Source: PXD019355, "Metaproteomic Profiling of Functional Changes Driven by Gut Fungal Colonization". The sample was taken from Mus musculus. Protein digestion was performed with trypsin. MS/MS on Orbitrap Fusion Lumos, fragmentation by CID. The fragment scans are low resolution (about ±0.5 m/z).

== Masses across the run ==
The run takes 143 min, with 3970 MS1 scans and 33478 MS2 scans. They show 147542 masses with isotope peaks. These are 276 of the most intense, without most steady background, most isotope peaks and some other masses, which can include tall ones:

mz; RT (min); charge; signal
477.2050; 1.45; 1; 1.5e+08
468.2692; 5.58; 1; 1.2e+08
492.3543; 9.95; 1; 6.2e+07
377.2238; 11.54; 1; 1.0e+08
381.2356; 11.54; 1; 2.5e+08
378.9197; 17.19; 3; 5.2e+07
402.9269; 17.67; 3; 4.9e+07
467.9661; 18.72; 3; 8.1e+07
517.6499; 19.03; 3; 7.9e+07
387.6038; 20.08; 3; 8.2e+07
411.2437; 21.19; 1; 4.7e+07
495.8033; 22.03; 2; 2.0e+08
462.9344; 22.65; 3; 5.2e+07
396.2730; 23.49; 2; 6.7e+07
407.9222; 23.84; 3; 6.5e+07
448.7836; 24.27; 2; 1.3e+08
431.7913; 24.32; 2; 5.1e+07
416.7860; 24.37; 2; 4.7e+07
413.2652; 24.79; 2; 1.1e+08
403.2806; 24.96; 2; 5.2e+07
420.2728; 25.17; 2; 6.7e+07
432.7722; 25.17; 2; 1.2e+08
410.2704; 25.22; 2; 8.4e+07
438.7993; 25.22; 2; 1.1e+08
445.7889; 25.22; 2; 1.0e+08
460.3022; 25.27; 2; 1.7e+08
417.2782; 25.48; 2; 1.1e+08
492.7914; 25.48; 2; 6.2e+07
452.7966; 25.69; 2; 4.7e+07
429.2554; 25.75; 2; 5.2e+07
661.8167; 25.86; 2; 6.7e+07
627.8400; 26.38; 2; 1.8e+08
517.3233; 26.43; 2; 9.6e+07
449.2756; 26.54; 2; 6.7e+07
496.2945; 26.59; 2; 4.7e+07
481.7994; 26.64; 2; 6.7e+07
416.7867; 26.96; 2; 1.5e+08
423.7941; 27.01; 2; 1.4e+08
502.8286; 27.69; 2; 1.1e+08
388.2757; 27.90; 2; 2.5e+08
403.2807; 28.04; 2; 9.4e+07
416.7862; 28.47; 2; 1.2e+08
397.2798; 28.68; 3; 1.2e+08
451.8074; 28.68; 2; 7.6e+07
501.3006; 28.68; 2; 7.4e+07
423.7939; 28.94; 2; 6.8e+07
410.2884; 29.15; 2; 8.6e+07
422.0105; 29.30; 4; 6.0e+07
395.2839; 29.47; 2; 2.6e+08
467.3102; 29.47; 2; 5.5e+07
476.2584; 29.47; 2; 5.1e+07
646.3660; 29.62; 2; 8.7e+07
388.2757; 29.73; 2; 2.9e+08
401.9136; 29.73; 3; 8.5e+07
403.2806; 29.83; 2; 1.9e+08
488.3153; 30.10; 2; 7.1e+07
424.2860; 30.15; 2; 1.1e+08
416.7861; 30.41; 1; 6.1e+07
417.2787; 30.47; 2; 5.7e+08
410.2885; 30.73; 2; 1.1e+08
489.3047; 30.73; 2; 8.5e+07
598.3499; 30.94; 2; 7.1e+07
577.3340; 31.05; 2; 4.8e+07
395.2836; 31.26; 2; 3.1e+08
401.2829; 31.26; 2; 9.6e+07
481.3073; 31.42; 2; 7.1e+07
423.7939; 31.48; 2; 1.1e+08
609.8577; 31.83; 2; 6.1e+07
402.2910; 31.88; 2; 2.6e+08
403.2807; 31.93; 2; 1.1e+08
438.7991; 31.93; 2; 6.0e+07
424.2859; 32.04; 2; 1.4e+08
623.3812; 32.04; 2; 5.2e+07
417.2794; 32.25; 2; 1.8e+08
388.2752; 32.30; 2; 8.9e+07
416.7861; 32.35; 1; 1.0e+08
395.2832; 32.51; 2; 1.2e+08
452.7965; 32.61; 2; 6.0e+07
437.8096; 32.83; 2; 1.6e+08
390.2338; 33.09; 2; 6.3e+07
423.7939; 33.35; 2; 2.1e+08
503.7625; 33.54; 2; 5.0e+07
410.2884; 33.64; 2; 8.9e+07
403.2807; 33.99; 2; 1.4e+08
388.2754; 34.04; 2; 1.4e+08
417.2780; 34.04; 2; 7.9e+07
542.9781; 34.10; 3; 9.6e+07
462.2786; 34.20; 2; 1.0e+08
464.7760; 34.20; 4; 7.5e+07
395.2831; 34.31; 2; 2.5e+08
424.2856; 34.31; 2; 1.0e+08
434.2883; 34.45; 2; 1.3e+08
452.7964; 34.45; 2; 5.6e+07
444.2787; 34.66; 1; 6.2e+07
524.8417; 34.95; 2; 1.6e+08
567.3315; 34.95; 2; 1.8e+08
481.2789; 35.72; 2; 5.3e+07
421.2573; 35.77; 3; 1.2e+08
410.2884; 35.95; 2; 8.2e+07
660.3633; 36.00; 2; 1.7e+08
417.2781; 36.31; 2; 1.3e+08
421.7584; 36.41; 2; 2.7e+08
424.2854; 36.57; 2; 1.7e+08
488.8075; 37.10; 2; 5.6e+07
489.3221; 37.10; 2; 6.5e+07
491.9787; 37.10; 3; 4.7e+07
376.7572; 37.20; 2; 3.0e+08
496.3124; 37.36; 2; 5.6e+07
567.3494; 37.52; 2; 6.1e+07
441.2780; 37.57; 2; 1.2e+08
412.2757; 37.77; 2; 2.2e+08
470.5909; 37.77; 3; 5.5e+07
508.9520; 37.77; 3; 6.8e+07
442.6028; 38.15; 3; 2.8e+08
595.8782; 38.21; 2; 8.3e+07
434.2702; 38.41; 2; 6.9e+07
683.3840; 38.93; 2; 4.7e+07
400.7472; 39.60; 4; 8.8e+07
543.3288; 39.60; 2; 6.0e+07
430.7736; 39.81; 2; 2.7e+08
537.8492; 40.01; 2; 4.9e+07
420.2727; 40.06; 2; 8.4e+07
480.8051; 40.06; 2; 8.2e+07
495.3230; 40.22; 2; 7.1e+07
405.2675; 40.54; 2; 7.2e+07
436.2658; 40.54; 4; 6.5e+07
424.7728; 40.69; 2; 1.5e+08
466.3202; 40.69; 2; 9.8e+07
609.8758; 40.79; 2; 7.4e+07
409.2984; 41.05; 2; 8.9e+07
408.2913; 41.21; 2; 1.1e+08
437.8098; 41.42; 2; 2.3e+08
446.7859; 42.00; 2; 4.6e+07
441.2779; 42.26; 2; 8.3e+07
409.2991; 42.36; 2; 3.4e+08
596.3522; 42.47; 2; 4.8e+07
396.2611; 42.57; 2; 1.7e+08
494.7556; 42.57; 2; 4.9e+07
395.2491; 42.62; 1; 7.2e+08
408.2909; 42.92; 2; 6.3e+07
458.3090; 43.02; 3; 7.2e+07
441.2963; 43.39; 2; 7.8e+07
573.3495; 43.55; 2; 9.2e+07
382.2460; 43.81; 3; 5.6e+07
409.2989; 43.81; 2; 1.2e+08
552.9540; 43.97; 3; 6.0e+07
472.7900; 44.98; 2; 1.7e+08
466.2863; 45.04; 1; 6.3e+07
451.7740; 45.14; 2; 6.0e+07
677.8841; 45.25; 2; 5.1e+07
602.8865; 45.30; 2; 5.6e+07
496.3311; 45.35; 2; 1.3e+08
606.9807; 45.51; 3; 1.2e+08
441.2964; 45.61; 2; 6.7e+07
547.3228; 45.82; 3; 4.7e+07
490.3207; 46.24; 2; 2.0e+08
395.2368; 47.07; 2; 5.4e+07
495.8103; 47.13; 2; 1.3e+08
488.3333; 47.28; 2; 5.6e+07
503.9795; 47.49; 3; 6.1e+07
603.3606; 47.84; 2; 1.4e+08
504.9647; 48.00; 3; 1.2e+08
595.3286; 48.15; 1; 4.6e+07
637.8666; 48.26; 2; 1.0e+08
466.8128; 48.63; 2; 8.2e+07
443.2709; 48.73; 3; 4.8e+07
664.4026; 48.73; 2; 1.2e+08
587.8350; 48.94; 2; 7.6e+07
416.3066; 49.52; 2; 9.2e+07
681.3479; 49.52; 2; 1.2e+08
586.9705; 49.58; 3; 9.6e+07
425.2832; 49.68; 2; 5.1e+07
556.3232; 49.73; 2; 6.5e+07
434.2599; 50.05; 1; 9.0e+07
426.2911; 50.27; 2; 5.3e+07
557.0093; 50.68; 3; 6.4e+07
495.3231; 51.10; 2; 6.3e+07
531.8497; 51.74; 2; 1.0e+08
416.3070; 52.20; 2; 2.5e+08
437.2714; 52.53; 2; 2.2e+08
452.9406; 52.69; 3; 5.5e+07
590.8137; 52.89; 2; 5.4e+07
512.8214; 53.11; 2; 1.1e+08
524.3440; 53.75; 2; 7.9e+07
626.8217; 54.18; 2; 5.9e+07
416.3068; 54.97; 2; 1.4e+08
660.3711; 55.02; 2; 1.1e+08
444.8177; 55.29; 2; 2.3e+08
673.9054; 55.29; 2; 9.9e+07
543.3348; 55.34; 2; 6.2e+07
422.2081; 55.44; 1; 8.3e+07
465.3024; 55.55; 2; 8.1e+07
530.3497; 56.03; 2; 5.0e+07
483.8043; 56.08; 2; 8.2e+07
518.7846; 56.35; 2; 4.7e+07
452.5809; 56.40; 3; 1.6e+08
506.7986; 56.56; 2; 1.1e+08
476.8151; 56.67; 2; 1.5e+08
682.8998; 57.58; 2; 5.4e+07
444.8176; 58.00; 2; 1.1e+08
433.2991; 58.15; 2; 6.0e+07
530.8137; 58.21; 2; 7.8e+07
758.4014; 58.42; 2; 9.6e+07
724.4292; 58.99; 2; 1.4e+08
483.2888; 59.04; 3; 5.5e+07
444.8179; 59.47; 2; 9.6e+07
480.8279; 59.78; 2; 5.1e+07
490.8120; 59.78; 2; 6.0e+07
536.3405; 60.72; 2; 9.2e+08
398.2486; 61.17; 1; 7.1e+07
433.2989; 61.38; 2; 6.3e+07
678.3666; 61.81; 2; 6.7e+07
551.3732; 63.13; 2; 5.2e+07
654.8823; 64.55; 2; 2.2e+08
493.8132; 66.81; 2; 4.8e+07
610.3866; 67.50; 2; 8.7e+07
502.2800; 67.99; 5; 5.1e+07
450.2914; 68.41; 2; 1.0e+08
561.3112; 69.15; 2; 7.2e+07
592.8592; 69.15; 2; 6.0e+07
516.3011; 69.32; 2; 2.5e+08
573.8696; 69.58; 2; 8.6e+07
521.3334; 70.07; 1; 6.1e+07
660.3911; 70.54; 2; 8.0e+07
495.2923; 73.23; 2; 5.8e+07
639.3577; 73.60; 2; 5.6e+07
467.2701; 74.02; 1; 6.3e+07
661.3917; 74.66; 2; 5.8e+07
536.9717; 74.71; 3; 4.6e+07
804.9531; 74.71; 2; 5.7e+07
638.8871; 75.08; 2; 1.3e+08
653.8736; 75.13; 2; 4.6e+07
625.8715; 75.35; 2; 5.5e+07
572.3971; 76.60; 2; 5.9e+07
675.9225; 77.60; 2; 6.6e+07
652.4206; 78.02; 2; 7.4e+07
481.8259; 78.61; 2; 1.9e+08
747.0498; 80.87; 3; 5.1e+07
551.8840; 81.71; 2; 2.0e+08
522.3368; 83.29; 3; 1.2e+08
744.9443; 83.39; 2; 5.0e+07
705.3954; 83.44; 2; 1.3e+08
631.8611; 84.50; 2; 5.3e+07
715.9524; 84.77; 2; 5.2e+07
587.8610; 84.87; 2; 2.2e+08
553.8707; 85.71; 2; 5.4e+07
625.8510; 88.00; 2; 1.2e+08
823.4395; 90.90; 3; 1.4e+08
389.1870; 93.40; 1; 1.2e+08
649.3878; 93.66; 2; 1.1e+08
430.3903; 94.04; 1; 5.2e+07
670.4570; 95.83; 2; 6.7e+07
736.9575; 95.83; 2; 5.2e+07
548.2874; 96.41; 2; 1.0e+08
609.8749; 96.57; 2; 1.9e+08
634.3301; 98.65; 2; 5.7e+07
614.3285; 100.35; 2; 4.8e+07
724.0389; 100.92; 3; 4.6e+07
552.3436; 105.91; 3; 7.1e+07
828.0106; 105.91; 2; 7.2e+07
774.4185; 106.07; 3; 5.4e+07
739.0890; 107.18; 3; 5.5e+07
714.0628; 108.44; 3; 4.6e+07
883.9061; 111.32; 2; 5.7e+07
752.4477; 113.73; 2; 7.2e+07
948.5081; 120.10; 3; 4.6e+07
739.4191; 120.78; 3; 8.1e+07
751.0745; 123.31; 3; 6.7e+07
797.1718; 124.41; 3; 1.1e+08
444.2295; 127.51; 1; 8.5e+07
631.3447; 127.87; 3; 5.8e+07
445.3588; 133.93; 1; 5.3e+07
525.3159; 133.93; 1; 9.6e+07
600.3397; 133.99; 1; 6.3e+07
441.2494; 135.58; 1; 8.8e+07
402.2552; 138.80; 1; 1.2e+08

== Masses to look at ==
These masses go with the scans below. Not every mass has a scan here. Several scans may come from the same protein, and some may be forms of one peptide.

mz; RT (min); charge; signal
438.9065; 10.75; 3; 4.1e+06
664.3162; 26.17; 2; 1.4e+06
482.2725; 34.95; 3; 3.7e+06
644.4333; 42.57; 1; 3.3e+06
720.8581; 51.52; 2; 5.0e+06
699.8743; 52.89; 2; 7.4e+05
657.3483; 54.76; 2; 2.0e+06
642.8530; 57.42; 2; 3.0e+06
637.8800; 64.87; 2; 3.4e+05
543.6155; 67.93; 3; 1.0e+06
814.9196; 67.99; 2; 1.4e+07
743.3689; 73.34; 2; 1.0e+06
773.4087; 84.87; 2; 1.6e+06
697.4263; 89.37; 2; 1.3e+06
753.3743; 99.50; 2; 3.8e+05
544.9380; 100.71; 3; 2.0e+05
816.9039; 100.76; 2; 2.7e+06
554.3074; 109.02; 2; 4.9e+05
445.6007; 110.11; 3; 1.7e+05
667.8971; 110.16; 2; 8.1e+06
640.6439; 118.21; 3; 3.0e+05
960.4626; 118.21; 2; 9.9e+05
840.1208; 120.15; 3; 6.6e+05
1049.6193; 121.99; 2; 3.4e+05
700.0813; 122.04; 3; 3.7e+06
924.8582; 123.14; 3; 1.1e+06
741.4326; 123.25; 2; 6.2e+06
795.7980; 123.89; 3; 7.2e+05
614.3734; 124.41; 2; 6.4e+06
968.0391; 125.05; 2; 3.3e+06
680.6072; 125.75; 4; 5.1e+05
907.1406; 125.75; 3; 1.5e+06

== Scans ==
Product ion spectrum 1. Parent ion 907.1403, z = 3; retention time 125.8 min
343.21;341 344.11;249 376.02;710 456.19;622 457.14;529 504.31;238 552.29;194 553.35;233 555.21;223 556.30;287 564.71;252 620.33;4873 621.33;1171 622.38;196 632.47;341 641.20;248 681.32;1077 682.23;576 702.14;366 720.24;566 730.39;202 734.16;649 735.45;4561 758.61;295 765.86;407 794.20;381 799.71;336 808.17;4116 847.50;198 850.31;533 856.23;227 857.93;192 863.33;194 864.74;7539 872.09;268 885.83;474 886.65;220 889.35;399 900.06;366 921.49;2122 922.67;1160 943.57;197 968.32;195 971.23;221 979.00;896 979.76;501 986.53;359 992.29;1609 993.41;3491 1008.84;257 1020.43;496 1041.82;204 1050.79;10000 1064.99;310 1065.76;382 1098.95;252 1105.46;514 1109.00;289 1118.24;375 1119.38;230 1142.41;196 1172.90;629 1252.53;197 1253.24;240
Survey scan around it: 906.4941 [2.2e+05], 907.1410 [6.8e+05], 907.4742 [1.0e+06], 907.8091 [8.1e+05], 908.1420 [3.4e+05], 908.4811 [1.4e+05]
Assigned peaks: y3 +PFK(+229.16) at 620.33; y4 +D at 735.45; y5 +W at 921.49; y6 +A at 992.29; b3 +(+229.16)-QGH at 552.29; b4 +E at 681.32; b12++ at 808.17; b13++ +L at 864.74; b14++ +A at 900.06; b15++ +W at 993.41; b16++ +D at 1050.79; b17++ +P at 1098.95; y3 isotope at 621.33; b4 isotope at 682.23; y5 isotope at 922.67
Proposed peptides:
  (+229.16)-QGHEPPTFTGWFLAWDPFK(+229.16): very strong, 99%

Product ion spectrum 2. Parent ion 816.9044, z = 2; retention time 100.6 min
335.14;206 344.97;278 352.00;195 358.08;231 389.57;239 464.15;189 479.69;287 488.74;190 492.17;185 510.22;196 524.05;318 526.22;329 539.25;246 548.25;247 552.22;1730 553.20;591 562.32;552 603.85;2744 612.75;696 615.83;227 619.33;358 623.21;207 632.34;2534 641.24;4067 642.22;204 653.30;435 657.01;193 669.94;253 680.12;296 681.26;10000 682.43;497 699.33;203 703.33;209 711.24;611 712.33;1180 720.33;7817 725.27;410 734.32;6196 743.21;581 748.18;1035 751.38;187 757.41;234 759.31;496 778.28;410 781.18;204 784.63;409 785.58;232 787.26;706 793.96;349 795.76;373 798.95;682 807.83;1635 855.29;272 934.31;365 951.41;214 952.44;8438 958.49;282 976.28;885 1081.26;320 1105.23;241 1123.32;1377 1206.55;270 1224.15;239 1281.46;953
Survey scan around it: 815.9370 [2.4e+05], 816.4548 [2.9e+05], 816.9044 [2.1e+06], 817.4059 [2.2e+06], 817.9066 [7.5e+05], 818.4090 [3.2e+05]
Assigned peaks: y2 +WF at 352.00; y4 +TG at 510.22; y7 +PTF at 855.29; y8 +P at 952.44; y9 +E at 1081.26; b1 +(+229.16)-Q at 358.08; b3 +GH at 552.22; b4 +E at 681.26; b5 +P at 778.28; b7 +PT at 976.28; b8 +F at 1123.32; b10 +TG at 1281.46; b10++ at 641.24; b11++ +W at 734.32; y8-H2O at 934.31; b7-H2O at 958.49; b9-H2O at 1206.55; b9-H2O++ at 603.85; b10-H2O++ at 632.34; a3 at 524.05; a4 at 653.30; parent-H2O++ at 807.83; b3 isotope at 553.20; b4 isotope at 682.43
Proposed peptides:
  (+229.16)-QGHEPPTFTGWF: very strong, 99%

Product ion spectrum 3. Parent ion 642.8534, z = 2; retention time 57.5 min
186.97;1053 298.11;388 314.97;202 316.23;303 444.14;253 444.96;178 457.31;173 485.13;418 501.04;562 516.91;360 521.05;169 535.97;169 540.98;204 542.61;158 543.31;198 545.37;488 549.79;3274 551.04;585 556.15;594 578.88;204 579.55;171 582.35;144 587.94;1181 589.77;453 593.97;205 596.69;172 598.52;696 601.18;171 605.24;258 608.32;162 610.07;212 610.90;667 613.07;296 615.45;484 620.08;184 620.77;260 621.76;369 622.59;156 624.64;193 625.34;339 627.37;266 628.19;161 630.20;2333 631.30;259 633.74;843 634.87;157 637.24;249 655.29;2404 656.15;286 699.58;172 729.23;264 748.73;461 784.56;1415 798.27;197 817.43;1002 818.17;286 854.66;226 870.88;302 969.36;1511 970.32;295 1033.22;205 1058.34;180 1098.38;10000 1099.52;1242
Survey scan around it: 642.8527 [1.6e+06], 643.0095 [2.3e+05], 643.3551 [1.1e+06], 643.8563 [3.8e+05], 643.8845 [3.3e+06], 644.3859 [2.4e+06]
Assigned peaks: y2 +PA at 186.97; y4 +QE at 444.14; y5 +G at 501.04; y6 +E at 630.20; y7 +V at 729.23; b3 +(+229.16)-QVV at 556.15; b4 +V at 655.29; b5 +E at 784.56; b7 +GQ at 969.36; b8 +E at 1098.38; y3-H2O at 298.11; y6-NH3 at 613.07; b4-H2O at 637.24; a4 at 627.37; parent-H2O++ at 633.74; y6 isotope at 631.30; b4 isotope at 656.15; b7 isotope at 970.32; b8 isotope at 1099.52
Proposed peptides:
  (+229.16)-QVVVEGQEPA: very strong, 99%

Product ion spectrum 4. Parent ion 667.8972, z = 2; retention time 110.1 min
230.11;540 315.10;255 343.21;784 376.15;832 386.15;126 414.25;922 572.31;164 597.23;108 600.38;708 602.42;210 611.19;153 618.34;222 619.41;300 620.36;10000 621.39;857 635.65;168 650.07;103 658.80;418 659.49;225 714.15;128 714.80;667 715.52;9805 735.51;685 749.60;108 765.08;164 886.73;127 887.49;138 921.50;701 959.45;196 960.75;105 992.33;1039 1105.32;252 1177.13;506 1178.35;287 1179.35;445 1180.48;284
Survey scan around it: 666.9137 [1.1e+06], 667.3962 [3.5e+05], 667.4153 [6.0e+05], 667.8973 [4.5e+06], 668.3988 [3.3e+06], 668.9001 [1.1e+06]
Against scan 1, this peptide measures about 1384.62 Da lighter. Shared peaks include that scan's y3, y4, y5 and y6.
Assigned peaks: y1 +K(+229.16) at 376.15; y3 +PF at 620.36; y4 +D at 735.51; y5 +W at 921.50; y6 +A at 992.33; b1 +(+229.16)-L at 343.21; b2 +A at 414.25; b3 +W at 600.38; b4 +D at 715.52; b6 +PF at 959.45; y3-H2O at 602.42; a1 at 315.10; a3 at 572.31; parent-H2O++ at 658.80; y3 isotope at 621.39
Proposed peptides:
  (+229.16)-LAWDPFK(+229.16): very strong, 99%

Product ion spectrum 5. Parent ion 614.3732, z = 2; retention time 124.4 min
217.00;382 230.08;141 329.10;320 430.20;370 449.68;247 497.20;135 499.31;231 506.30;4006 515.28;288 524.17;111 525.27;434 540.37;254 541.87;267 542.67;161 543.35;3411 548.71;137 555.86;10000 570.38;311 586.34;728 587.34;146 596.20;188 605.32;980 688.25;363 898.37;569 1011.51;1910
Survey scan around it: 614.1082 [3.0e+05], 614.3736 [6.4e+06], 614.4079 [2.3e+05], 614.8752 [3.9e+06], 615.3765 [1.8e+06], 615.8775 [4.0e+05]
Assigned peaks: y2 +VV at 217.00; y5 +PII at 540.37; b4 at 688.25; b6 +PI at 898.37; b7 +I at 1011.51; a2 at 430.20; parent-H2O++ at 605.32
Proposed peptides:
  (+229.16)-DLETPIIVV: strong, 85%

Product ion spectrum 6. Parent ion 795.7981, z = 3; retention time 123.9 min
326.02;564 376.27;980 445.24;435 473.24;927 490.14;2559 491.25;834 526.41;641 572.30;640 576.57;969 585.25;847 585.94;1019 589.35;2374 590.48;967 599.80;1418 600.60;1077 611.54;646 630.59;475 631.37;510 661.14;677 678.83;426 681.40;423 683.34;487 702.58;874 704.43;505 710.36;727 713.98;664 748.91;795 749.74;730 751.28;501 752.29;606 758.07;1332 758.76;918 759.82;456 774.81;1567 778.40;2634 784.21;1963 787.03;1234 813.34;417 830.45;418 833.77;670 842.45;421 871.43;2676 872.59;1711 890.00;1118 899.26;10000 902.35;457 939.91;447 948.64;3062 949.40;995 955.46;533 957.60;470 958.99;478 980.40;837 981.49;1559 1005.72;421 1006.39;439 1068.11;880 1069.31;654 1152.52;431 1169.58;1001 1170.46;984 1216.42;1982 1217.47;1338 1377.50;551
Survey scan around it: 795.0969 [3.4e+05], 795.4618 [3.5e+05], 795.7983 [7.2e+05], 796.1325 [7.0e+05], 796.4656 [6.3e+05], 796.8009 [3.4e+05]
Assigned peaks: y1 +K(+229.16) at 376.27; y2 +N at 490.14; y3 +V at 589.35; y4 +L at 702.58; y5 +Q at 830.45; y8 +PLE at 1169.58; y8++ at 585.25; y11++ +PTF at 758.07; b5 at 661.14; b7 +PL at 871.43; b10 +PTF at 1216.42; b12++ +PL at 713.98; b13++ +E at 778.40; b14++ +Q at 842.45; b15++ +L at 899.26; b16++ +V at 948.64; b17++ +N at 1005.72; y2-NH3 at 473.24; y3-NH3 at 572.30; y5-NH3 at 813.34; y8-NH3 at 1152.52; y11-H2O++ at 748.91; b10-H2O++ at 599.80; b15-H2O++ at 890.00; y2 isotope at 491.25; y3 isotope at 590.48; b7 isotope at 872.59; b10 isotope at 1217.47
Proposed peptides:
  (+229.16)-SLSSGPLPTFPLEQLVNK(+229.16): very strong, 99%

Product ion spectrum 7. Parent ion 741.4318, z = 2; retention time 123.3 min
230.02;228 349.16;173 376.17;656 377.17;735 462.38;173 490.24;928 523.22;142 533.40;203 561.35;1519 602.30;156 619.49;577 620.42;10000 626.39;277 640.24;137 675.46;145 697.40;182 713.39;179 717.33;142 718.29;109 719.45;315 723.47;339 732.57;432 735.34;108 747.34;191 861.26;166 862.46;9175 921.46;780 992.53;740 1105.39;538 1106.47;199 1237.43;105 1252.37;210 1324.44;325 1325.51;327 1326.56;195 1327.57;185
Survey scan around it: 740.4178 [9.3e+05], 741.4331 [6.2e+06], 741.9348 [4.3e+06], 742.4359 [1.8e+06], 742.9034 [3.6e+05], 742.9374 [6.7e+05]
Compared with scan 4, the neutral mass is about 147.07 Da heavier. Shared peaks include that scan's y1, y3, y5 and y6. Shifted by that mass: scan 4's b1 to 490.24 (b2 here), b2 to 561.35 (b3 here), b3 to 747.34 (b4 here), b4 to 862.46 (b5 here).
Assigned peaks: y1 +K(+229.16) at 376.17; y3 +PF at 620.42; y5 +WD at 921.46; y6 +A at 992.53; b1 +(+229.16)-F at 377.17; b2 +L at 490.24; b3 +A at 561.35; b4 +W at 747.34; b5 +D at 862.46; y3-H2O at 602.30; y4-H2O at 717.33; a1 at 349.16; a3 at 533.40; a4 at 719.45; parent-H2O++ at 732.57
Proposed peptides:
  (+229.16)-FLAWDPFK(+229.16): very strong, 99%

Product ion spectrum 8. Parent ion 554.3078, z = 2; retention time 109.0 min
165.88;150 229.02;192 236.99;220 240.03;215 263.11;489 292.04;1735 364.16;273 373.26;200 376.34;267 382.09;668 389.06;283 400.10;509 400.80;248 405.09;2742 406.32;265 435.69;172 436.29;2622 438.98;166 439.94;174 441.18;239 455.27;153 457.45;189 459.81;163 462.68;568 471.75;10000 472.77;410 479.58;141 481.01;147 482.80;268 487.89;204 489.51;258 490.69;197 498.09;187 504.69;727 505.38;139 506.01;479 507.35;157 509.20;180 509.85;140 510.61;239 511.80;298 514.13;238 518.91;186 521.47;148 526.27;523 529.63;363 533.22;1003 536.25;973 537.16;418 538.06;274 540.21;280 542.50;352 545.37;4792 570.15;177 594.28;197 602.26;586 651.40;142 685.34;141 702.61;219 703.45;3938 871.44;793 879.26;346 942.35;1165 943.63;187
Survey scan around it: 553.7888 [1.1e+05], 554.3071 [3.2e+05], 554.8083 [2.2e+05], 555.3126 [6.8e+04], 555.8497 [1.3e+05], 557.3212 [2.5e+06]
Assigned peaks: y2 +AF at 236.99; y4 +PA at 405.09; b4 at 602.26; b5 +T at 703.45; b7 +PA at 871.44; b8 +A at 942.35; parent-H2O++ at 545.37
Proposed peptides:
  (+229.16)-ALGMTPAAF: strong, 90%

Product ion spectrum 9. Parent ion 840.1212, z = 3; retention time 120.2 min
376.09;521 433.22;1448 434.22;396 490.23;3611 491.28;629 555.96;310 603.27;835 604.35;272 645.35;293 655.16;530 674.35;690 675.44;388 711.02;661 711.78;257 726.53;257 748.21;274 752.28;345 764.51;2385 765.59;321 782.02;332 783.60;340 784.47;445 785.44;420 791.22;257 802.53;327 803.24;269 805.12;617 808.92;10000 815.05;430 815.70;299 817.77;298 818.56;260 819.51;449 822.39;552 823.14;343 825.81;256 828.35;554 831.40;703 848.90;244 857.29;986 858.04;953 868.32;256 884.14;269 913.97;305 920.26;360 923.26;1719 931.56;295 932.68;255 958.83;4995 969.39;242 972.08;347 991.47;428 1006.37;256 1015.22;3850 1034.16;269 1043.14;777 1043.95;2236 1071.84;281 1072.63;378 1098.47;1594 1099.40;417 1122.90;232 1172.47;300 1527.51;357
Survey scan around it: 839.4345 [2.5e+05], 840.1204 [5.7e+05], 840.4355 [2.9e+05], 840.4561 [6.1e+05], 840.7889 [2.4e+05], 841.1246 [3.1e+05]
Compared with scan 3, the neutral mass is about 1233.65 Da heavier. Recurring here: that scan's b5, b7 and b8.
Assigned peaks: y1 +K(+229.16) at 376.09; y2 +G at 433.22; y3 +G at 490.23; y4 +L at 603.27; y5 +A at 674.35; y7 +WM at 991.47; b5 at 784.47; b7 +GQ at 969.39; b8 +E at 1098.47; b12++ at 764.51; b13++ +W at 857.29; b15++ +MA at 958.83; b16++ +L at 1015.22; b17++ +G at 1043.95; b14++ or y15-H2O++ at 923.26; y2 isotope at 434.22; y3 isotope at 491.28; y4 isotope at 604.35; y5 isotope at 675.44; b8 isotope at 1099.40
Proposed peptides:
  (+229.16)-QVVVEGQEPANFWMALGGK(+229.16): very strong, 99%

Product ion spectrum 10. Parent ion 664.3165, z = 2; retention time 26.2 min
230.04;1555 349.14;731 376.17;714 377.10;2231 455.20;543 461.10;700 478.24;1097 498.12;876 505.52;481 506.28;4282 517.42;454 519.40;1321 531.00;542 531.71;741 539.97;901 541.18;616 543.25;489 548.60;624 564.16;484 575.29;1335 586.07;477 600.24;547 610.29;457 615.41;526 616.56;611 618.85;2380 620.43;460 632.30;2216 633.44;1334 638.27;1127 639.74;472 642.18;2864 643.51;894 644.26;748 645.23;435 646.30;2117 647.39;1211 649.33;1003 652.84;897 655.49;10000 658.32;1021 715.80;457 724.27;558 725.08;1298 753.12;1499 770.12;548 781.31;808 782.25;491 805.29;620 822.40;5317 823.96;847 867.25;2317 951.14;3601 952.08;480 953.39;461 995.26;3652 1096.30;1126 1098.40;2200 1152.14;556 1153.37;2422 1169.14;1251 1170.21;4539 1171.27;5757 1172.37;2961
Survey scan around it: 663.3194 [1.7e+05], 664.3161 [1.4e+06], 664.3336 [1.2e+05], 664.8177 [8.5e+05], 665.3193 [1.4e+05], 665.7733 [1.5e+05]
Assigned peaks: y4 at 461.10; y5 +N at 575.29; y7 +C(+57.02)S at 822.40; y8 +E at 951.14; b1 +(+229.16)-F at 377.10; b2 +E at 506.28; b4 +C(+57.02)S at 753.12; b5 +N at 867.25; b6 +Q at 995.26; b7 +T at 1096.30; b8 +G at 1153.37; y6-H2O at 644.26; y7-NH3 at 805.29; a1 at 349.14; a2 at 478.24; a3 at 638.27; parent-H2O++ at 655.49; y8 isotope at 952.08
Proposed peptides:
  (+229.16)-FEC(+57.02)SNQTGR: very strong, 99%

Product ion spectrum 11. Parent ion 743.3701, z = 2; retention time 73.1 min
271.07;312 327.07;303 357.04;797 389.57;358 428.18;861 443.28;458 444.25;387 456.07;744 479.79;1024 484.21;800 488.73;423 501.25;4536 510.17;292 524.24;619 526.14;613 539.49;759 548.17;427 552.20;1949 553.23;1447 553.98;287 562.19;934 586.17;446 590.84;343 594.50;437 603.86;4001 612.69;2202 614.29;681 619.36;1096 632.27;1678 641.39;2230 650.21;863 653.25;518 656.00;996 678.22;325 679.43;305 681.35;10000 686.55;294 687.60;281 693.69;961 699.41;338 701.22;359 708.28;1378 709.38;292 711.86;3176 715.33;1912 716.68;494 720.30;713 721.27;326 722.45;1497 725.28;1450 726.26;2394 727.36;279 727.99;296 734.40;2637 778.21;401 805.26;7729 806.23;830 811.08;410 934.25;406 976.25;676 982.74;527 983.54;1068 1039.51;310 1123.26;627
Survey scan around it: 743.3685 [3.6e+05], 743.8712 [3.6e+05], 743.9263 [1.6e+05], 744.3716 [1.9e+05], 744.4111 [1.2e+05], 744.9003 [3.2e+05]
Compared with scan 2, this peptide measures about 147.07 Da lighter. Recurring here: scan 2's b3, b4, b5 and b10++. Moved by the same mass: scan 2's y7 to 708.28 (y6 here), y8 to 805.26 (y7 here), y9 to 934.25 (y8 here).
Assigned peaks: y4 at 510.17; y6 +PT at 708.28; y7 +P at 805.26; y8 +E at 934.25; b3 +(+229.16)-QGH at 552.20; b4 +E at 681.35; b5 +P at 778.21; b8++ +PTF at 562.19; b9++ +T at 612.69; b10++ +G at 641.39; b9-H2O++ at 603.86; a3 at 524.24; a4 at 653.25; parent-H2O++ at 734.40; y6 isotope at 709.38; y7 isotope at 806.23
Proposed peptides:
  (+229.16)-QGHEPPTFTGW: very strong, 99%

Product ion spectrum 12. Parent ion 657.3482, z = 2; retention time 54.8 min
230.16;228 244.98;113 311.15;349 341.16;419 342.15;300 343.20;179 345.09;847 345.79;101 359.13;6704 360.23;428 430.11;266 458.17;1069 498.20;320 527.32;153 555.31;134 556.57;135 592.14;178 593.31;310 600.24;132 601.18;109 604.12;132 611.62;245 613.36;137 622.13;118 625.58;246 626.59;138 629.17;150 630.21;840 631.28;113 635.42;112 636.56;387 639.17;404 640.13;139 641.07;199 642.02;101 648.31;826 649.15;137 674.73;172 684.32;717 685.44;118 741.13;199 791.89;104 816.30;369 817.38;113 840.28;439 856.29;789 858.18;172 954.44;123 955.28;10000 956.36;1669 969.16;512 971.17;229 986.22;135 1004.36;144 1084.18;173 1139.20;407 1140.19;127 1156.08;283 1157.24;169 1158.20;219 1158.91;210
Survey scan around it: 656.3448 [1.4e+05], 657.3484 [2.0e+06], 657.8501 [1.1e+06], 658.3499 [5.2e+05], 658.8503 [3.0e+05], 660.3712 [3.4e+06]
Assigned peaks: y3 +PSR at 359.13; y6 +GVD at 630.21; y8 +PE at 856.29; b1 +(+229.16)-D at 345.09; b2 +L at 458.17; b4 +PE at 684.32; b6 +GV at 840.28; b7 +D at 955.28; y3-H2O at 341.16; a2 at 430.11; parent-H2O++ at 648.31; y3 isotope at 360.23; y6 isotope at 631.28; b4 isotope at 685.44; b7 isotope at 956.36
Proposed peptides:
  (+229.16)-DLPEGVDPSR: very strong, 99%

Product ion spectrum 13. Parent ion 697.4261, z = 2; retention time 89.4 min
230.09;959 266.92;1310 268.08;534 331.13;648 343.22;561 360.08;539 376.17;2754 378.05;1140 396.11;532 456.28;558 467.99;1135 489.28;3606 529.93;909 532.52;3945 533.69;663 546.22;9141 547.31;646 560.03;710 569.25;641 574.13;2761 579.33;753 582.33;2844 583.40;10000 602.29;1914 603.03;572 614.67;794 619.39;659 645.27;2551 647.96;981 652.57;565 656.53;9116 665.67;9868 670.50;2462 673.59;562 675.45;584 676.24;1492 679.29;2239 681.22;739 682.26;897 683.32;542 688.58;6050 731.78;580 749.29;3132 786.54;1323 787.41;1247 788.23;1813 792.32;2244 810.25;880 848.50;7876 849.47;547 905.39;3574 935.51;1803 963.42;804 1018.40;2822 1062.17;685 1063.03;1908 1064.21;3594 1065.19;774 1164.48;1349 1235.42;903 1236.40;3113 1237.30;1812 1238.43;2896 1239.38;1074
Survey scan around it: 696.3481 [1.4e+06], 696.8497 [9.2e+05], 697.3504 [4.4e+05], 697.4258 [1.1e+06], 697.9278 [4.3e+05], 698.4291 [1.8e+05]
Assigned peaks: y1 +K(+229.16) at 376.17; y2 +L at 489.28; y3 +I at 602.29; y4 +F at 749.29; y5 +V at 848.50; y6 +D at 963.42; b3 +(+229.16)-SND at 546.22; b4 +V at 645.27; b5 +F at 792.32; b6 +I at 905.39; b7 +L at 1018.40; parent-H2O++ at 688.58; b3 isotope at 547.31; y5 isotope at 849.47
Proposed peptides:
  (+229.16)-SNDVFILK(+229.16): very strong, 99%

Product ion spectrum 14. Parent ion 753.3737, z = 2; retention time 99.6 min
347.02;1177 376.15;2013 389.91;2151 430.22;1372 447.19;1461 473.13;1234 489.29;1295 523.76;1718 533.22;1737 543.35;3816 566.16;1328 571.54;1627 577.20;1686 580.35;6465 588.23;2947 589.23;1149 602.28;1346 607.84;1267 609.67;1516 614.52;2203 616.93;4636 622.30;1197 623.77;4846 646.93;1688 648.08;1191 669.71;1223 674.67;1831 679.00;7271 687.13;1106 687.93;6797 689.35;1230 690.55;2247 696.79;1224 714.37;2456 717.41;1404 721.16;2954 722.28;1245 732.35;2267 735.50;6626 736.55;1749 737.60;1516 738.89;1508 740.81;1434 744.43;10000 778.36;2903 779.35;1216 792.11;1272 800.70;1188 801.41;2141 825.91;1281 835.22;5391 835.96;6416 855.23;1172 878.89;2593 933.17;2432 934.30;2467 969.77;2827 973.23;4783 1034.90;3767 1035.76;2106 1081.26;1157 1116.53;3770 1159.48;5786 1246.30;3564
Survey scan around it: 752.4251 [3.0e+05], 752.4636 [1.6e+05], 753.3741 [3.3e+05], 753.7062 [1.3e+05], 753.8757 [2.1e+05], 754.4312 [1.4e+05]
Assigned peaks: y3 +SQI at 347.02; y4 +W at 533.22; y7 +SGD at 792.11; b2 +(+229.16)-AE at 430.22; b3 +L at 543.35; b5 +GN at 714.37; b6 +S at 801.41; b8 +GD at 973.23; b9 +W at 1159.48; b10 +S at 1246.30; parent-H2O++ at 744.43
Proposed peptides:
  (+229.16)-AELGNSGDWSQI: very strong, 99%

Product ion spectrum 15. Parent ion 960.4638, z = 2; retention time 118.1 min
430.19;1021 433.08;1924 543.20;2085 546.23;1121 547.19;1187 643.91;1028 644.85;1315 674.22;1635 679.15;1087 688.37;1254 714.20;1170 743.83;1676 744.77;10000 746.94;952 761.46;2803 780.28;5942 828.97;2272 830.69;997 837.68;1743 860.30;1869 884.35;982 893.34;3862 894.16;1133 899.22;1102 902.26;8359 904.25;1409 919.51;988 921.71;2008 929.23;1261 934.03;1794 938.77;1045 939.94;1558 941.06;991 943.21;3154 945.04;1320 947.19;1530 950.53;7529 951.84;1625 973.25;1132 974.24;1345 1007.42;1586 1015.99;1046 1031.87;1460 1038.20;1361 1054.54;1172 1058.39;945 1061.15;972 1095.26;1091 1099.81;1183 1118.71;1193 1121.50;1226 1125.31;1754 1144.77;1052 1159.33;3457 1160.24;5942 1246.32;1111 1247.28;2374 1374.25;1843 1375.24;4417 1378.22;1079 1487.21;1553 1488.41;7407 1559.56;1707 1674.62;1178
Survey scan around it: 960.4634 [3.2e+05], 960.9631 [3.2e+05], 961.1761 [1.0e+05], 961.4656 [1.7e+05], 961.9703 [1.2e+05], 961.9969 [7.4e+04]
Against scan 14, this peptide measures about 414.18 Da heavier. Shared peaks include that scan's b2, b3, b5, b8, b9 and b10. Moved by the same mass: that scan's y3 to 761.46 (y7 here), y4 to 947.19 (y8 here).
Assigned peaks: y4 at 433.08; y5 +I at 546.23; y6 +Q at 674.22; y7 +S at 761.46; y8 +W at 947.19; b2 +(+229.16)-AE at 430.19; b3 +L at 543.20; b5 +GN at 714.20; b8 +SGD at 973.25; b9 +W at 1159.33; b10 +S at 1246.32
Proposed peptides:
  (+229.16)-AELGNSGDWSQIADEV: very strong, 99%

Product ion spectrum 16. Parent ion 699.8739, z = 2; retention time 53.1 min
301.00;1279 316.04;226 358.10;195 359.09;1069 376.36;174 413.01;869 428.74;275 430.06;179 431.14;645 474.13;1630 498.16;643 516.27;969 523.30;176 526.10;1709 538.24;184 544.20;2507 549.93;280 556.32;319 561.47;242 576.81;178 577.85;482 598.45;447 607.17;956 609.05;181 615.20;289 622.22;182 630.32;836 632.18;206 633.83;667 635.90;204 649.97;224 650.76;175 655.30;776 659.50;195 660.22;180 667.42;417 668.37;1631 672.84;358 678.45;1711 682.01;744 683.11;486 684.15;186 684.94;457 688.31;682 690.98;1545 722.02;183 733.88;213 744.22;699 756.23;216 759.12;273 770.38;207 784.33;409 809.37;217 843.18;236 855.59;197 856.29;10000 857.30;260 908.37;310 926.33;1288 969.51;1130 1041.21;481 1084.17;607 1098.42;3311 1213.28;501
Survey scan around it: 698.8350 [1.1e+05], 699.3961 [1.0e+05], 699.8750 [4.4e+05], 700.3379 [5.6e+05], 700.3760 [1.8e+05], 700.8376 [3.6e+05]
Against scan 3, this peptide measures about 114.04 Da heavier. Shared peaks include that scan's b3, b4, b5, b7 and b8. Moved by the same mass: scan 3's y2 to 301.00 (y3 here), y5 to 615.20 (y6 here), y6 to 744.22 (y7 here), y7 to 843.18 (y8 here).
Assigned peaks: y3 +PAN at 301.00; y4 +E at 430.06; y6 +GQ at 615.20; y7 +E at 744.22; y8 +V at 843.18; b1 +(+229.16)-Q at 358.10; b3 +VV at 556.32; b4 +V at 655.30; b5 +E at 784.33; b7 +GQ at 969.51; b8 +E at 1098.42; y4-NH3 at 413.01; b3-H2O at 538.24; parent-H2O++ at 690.98
Proposed peptides:
  (+229.16)-QVVVEGQEPAN: very strong, 99%

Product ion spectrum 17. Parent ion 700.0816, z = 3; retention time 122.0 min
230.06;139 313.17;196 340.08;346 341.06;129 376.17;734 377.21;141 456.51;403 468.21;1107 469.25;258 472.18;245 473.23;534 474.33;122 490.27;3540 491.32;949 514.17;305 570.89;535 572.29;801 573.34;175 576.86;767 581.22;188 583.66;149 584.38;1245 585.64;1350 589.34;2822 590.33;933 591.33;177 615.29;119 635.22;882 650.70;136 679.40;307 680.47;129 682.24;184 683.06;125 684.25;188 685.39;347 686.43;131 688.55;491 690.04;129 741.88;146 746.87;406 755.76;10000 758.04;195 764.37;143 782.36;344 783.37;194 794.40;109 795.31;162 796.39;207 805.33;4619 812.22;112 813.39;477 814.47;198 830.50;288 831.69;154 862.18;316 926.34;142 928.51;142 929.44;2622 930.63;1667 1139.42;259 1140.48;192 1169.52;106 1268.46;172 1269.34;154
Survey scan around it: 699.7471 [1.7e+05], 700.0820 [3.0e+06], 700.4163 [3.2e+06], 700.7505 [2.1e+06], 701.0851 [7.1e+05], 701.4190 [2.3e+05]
Compared with scan 6, the neutral mass is about 287.15 Da lighter. The peaks in common include scan 6's y1, y2, y3, y5 and y8++. Moved by the same mass, divided by the ion's charge: scan 6's b7 to 584.38 (b4 here), b10 to 929.44 (b7 here), b13++ to 635.22 (b10++ here), b15++ to 755.76 (b12++ here), b16++ to 805.33 (b13++ here).
Assigned peaks: y1 +K(+229.16) at 376.17; y2 +N at 490.27; y3 +V at 589.34; y5 +QL at 830.50; y8++ +PLE at 585.64; b4 at 584.38; b6 +PT at 782.36; b7 +F at 929.44; b10++ +PLE at 635.22; b12++ +QL at 755.76; b13++ +V at 805.33; b14++ +N at 862.18; y2-H2O at 472.18; y2-NH3 at 473.23; y3-NH3 at 572.29; y4-NH3 at 685.39; y5-NH3 at 813.39; y1 isotope at 377.21; y2-NH3 isotope at 474.33; y2 isotope at 491.32; y3-NH3 isotope at 573.34; y3 isotope at 590.33; y4-NH3 isotope at 686.43; b6 isotope at 783.37; y5-NH3 isotope at 814.47; y5 isotope at 831.69; b7 isotope at 930.63
Proposed peptides:
  (+229.16)-SGPLPTFPLEQLVNK(+229.16): very strong, 99%

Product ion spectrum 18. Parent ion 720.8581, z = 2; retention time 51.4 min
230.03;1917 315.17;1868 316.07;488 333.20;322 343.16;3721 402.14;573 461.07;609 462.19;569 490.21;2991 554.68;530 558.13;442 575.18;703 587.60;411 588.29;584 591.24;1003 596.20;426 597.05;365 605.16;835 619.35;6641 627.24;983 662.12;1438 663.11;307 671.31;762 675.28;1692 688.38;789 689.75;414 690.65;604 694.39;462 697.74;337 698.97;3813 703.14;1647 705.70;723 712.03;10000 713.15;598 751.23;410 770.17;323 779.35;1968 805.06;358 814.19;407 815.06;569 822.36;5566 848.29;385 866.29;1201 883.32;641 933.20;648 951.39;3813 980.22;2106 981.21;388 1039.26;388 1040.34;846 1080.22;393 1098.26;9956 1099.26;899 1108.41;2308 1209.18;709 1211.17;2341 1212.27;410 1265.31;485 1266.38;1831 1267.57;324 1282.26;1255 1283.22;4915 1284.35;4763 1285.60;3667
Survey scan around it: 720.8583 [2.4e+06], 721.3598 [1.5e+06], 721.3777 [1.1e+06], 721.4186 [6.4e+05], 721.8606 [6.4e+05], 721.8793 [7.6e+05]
Compared with scan 10, the neutral mass is about 113.08 Da heavier. Recurring here: that scan's y4, y5, y7 and y8. Moved by the same mass: scan 10's b1 to 490.21 (b2 here), b2 to 619.35 (b3 here), b4 to 866.29 (b5 here), b5 to 980.22 (b6 here), b6 to 1108.41 (b7 here).
Assigned peaks: y3 +TGR at 333.20; y4 +Q at 461.07; y5 +N at 575.18; y6 +S at 662.12; y7 +C(+57.02) at 822.36; y8 +E at 951.39; y9 +F at 1098.26; b1 +(+229.16)-L at 343.16; b2 +F at 490.21; b3 +E at 619.35; b4 +C(+57.02) at 779.35; b5 +S at 866.29; b6 +N at 980.22; b7 +Q at 1108.41; b9 +TG at 1266.38; y5-NH3 at 558.13; y8-H2O at 933.20; b5-H2O at 848.29; a1 at 315.17; a3 at 591.24; a4 at 751.23; parent-H2O++ at 712.03; y6 isotope at 663.11; b6 isotope at 981.21; y9 isotope at 1099.26; b9 isotope at 1267.57
Proposed peptides:
  (+229.16)-LFEC(+57.02)SNQTGR: very strong, 99%

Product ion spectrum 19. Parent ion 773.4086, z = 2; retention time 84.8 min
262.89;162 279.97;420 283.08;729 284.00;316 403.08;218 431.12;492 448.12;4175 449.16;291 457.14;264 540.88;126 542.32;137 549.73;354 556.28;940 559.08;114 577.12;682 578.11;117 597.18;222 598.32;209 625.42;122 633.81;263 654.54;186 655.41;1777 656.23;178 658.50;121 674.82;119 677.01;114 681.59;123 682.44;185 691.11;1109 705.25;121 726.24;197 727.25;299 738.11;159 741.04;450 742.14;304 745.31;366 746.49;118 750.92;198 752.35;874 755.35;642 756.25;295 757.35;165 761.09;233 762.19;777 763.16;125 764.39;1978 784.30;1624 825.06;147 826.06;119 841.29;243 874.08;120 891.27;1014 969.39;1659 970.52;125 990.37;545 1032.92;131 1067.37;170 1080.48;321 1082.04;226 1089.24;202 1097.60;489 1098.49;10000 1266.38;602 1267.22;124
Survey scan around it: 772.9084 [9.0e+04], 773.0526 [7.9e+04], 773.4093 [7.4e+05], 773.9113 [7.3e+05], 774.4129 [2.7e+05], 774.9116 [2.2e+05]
Compared with scan 16, this peptide measures about 147.07 Da heavier. Shared peaks include that scan's b3, b4, b5, b7 and b8. Shifted by that mass: that scan's y3 to 448.12 (y4 here), y4 to 577.12 (y5 here), y6 to 762.19 (y7 here), y7 to 891.27 (y8 here), y8 to 990.37 (y9 here).
Assigned peaks: y2 +NF at 279.97; y4 +PA at 448.12; y5 +E at 577.12; y7 +GQ at 762.19; y8 +E at 891.27; y9 +V at 990.37; b2 +(+229.16)-QV at 457.14; b3 +V at 556.28; b4 +V at 655.41; b5 +E at 784.30; b6 +G at 841.29; b7 +Q at 969.39; b8 +E at 1098.49; y4-NH3 at 431.12; y7-NH3 at 745.31; b8-H2O at 1080.48; parent-H2O++ at 764.39; y4 isotope at 449.16; y5 isotope at 578.11; b4 isotope at 656.23; y7-NH3 isotope at 746.49; y7 isotope at 763.16; b7 isotope at 970.52
Proposed peptides:
  (+229.16)-QVVVEGQEPANF: very strong, 99%

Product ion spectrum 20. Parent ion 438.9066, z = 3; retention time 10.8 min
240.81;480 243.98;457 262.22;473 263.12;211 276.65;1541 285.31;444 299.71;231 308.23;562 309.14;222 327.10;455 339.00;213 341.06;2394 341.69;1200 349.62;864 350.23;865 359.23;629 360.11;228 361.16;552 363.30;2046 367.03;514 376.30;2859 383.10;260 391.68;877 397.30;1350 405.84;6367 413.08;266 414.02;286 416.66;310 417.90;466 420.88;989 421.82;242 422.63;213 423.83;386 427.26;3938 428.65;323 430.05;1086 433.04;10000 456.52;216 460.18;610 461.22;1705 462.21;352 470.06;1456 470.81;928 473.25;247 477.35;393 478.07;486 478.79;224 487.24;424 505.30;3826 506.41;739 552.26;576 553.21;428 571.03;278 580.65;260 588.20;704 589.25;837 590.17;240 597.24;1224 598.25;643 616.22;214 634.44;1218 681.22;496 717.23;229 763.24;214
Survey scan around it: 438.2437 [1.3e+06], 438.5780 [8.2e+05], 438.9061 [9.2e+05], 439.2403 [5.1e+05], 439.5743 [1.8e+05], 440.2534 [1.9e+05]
Assigned peaks: y1 +K(+229.16) at 376.30; y2 +E at 505.30; y3 +E at 634.44; b3 +(+229.16)-HAN at 552.26; b3++ at 276.65; b4++ +E at 341.06; b5++ +E at 405.84; b6++ +E at 470.06; b6-H2O++ at 461.22; parent-H2O+++ at 433.04; y2 isotope at 506.41
Proposed peptides:
  (+229.16)-HANEEEK(+229.16): strong, 95%

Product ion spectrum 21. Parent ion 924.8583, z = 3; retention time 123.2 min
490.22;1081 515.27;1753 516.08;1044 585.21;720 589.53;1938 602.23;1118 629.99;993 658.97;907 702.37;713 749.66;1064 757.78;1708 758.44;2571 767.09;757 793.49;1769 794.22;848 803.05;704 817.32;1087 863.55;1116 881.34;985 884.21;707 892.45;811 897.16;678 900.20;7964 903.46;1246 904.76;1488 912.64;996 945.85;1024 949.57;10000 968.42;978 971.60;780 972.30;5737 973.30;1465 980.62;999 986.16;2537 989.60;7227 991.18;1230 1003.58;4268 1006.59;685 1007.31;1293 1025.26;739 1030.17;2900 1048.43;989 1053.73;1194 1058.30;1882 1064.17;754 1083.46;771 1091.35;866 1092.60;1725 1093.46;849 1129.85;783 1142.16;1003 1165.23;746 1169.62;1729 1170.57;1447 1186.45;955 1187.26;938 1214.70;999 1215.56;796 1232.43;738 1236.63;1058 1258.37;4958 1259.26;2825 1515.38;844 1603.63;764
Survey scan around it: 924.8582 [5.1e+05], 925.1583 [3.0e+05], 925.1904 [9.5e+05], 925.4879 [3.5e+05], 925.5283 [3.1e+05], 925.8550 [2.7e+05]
Relative to scan 6, this peptide measures about 387.18 Da heavier. The peaks in common include scan 6's y2, y3, y4, y8, y8++ and y11++. Shifted by that mass, divided by the ion's charge: that scan's b5 to 1048.43 (b9 here), b7 to 1258.37 (b11 here), b10 to 1603.63 (b14 here), b13++ to 972.30 (b17++ here), b15++ to 1092.60 (b19++ here).
Assigned peaks: y2 +NK(+229.16) at 490.22; y3 +V at 589.53; y4 +L at 702.37; y8 at 1169.62; y8++ at 585.21; y9++ +F at 658.97; y11++ +PT at 758.44; y20++ at 1186.45; b6 at 817.32; b9 +SSG at 1048.43; b11 +PL at 1258.37; b11++ at 629.99; b14 +PTF at 1603.63; b17++ +PLE at 972.30; b19++ +QL at 1092.60; b20++ +V at 1142.16; b14-H2O++ at 793.49; b19-H2O++ at 1083.46; y8 isotope at 1170.57; b11 isotope at 1259.26
Proposed peptides:
  (+229.16)-TANTSLSSGPLPTFPLEQLVNK(+229.16): very strong, 99%

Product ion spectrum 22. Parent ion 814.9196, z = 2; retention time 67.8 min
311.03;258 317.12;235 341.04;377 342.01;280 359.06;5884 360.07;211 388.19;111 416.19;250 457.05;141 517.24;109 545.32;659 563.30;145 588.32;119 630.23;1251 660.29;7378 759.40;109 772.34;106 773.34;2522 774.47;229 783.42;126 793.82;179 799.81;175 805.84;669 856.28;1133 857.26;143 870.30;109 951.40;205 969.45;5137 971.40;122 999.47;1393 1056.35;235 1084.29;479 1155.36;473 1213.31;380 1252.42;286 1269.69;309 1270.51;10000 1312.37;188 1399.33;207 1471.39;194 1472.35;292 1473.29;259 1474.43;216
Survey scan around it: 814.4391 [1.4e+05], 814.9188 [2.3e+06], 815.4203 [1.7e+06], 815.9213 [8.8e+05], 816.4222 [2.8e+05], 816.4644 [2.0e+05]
Against scan 12, this peptide measures about 315.14 Da heavier. The peaks in common include that scan's y3, y6 and y8. Moved by the same mass: scan 12's b1 to 660.29 (b4 here), b2 to 773.34 (b5 here), b4 to 999.47 (b7 here), b7 to 1270.51 (b10 here).
Assigned peaks: y3 +PSR at 359.06; y6 +GVD at 630.23; y8 +PE at 856.28; y9 +L at 969.45; y10 +D at 1084.29; b1 +(+229.16)-S at 317.12; b2 +V at 416.19; b3 +E at 545.32; b4 +D at 660.29; b5 +L at 773.34; b7 +PE at 999.47; b8 +G at 1056.35; b10 +VD at 1270.51; y3-H2O at 341.04; y9-H2O at 951.40; b10-H2O at 1252.42; a2 at 388.19; a3 at 517.24; parent-H2O++ at 805.84; y3 isotope at 360.07; b5 isotope at 774.47; y8 isotope at 857.26
Proposed peptides:
  (+229.16)-SVEDLPEGVDPSR: very strong, 99%

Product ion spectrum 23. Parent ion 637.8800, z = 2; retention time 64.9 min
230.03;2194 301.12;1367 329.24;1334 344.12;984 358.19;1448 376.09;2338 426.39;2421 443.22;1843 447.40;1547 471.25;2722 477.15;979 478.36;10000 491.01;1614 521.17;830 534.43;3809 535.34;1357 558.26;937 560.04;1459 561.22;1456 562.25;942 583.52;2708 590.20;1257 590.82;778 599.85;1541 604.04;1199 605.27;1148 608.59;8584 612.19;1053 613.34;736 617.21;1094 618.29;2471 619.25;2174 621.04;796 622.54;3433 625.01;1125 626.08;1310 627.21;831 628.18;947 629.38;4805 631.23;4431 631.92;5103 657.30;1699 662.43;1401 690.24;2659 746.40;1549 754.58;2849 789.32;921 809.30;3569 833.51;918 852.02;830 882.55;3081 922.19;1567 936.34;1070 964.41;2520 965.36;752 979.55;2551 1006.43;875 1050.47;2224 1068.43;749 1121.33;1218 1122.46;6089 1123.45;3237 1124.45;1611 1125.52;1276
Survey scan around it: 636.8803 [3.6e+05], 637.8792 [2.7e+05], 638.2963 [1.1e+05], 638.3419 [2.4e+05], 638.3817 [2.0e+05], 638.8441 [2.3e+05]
Assigned peaks: nothing assigned
Proposed peptides: no confident match

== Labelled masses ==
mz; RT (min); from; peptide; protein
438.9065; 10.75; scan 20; (+229.16)-HANEEEK(+229.16); Vil1
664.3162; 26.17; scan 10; (+229.16)-FEC(+57.02)SNQTGR; Vil1
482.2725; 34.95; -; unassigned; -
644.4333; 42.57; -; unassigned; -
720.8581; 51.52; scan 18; (+229.16)-LFEC(+57.02)SNQTGR; Vil1
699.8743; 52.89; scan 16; (+229.16)-QVVVEGQEPAN; Vil1
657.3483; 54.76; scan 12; (+229.16)-DLPEGVDPSR; Vil1
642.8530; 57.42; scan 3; (+229.16)-QVVVEGQEPA; Vil1
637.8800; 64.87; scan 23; unassigned; -
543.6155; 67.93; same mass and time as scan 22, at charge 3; (+229.16)-SVEDLPEGVDPSR; Vil1
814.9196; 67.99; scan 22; (+229.16)-SVEDLPEGVDPSR; Vil1
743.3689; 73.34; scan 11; (+229.16)-QGHEPPTFTGW; Vil1 (or a close relative)
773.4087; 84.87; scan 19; (+229.16)-QVVVEGQEPANF; Vil1
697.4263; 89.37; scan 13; (+229.16)-SNDVFILK(+229.16); Vil1
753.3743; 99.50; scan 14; (+229.16)-AELGNSGDWSQI; Vil1
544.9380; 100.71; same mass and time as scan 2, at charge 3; (+229.16)-QGHEPPTFTGWF; Vil1 (or a close relative)
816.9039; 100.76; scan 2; (+229.16)-QGHEPPTFTGWF; Vil1 (or a close relative)
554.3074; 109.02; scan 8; (+229.16)-ALGMTPAAF; Vil1
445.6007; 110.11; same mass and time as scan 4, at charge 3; (+229.16)-LAWDPFK(+229.16); Vil1
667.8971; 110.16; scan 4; (+229.16)-LAWDPFK(+229.16); Vil1
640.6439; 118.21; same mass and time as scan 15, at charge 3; (+229.16)-AELGNSGDWSQIADEV; Vil1
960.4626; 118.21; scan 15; (+229.16)-AELGNSGDWSQIADEV; Vil1
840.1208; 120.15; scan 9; (+229.16)-QVVVEGQEPANFWMALGGK(+229.16); Vil1
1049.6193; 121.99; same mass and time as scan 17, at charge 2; (+229.16)-SGPLPTFPLEQLVNK(+229.16); Vil1
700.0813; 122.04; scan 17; (+229.16)-SGPLPTFPLEQLVNK(+229.16); Vil1
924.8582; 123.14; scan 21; (+229.16)-TANTSLSSGPLPTFPLEQLVNK(+229.16); Vil1
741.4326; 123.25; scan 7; (+229.16)-FLAWDPFK(+229.16); Vil1
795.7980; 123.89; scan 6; (+229.16)-SLSSGPLPTFPLEQLVNK(+229.16); Vil1
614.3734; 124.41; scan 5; (+229.16)-DLETPIIVV; Vil1
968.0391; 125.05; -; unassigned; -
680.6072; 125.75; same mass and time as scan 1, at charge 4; (+229.16)-QGHEPPTFTGWFLAWDPFK(+229.16); Vil1
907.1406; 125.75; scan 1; (+229.16)-QGHEPPTFTGWFLAWDPFK(+229.16); Vil1

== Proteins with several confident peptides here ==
- Scans 1, 2, 3, 4, 5, 6, 7, 8, 9, 10, 11, 12, 13, 14, 15, 16, 17, 18, 19, 20, 21 and 22: 22 peptides of Villin-1 (Vil1, Q62468). These scans cover residues 542-549, 583-601, 621-630, 665-671, 690-698, 700-718, 730-745, 754-788 and 801-809 of its 827 residues. 2 of the peptides could also come from a close relative.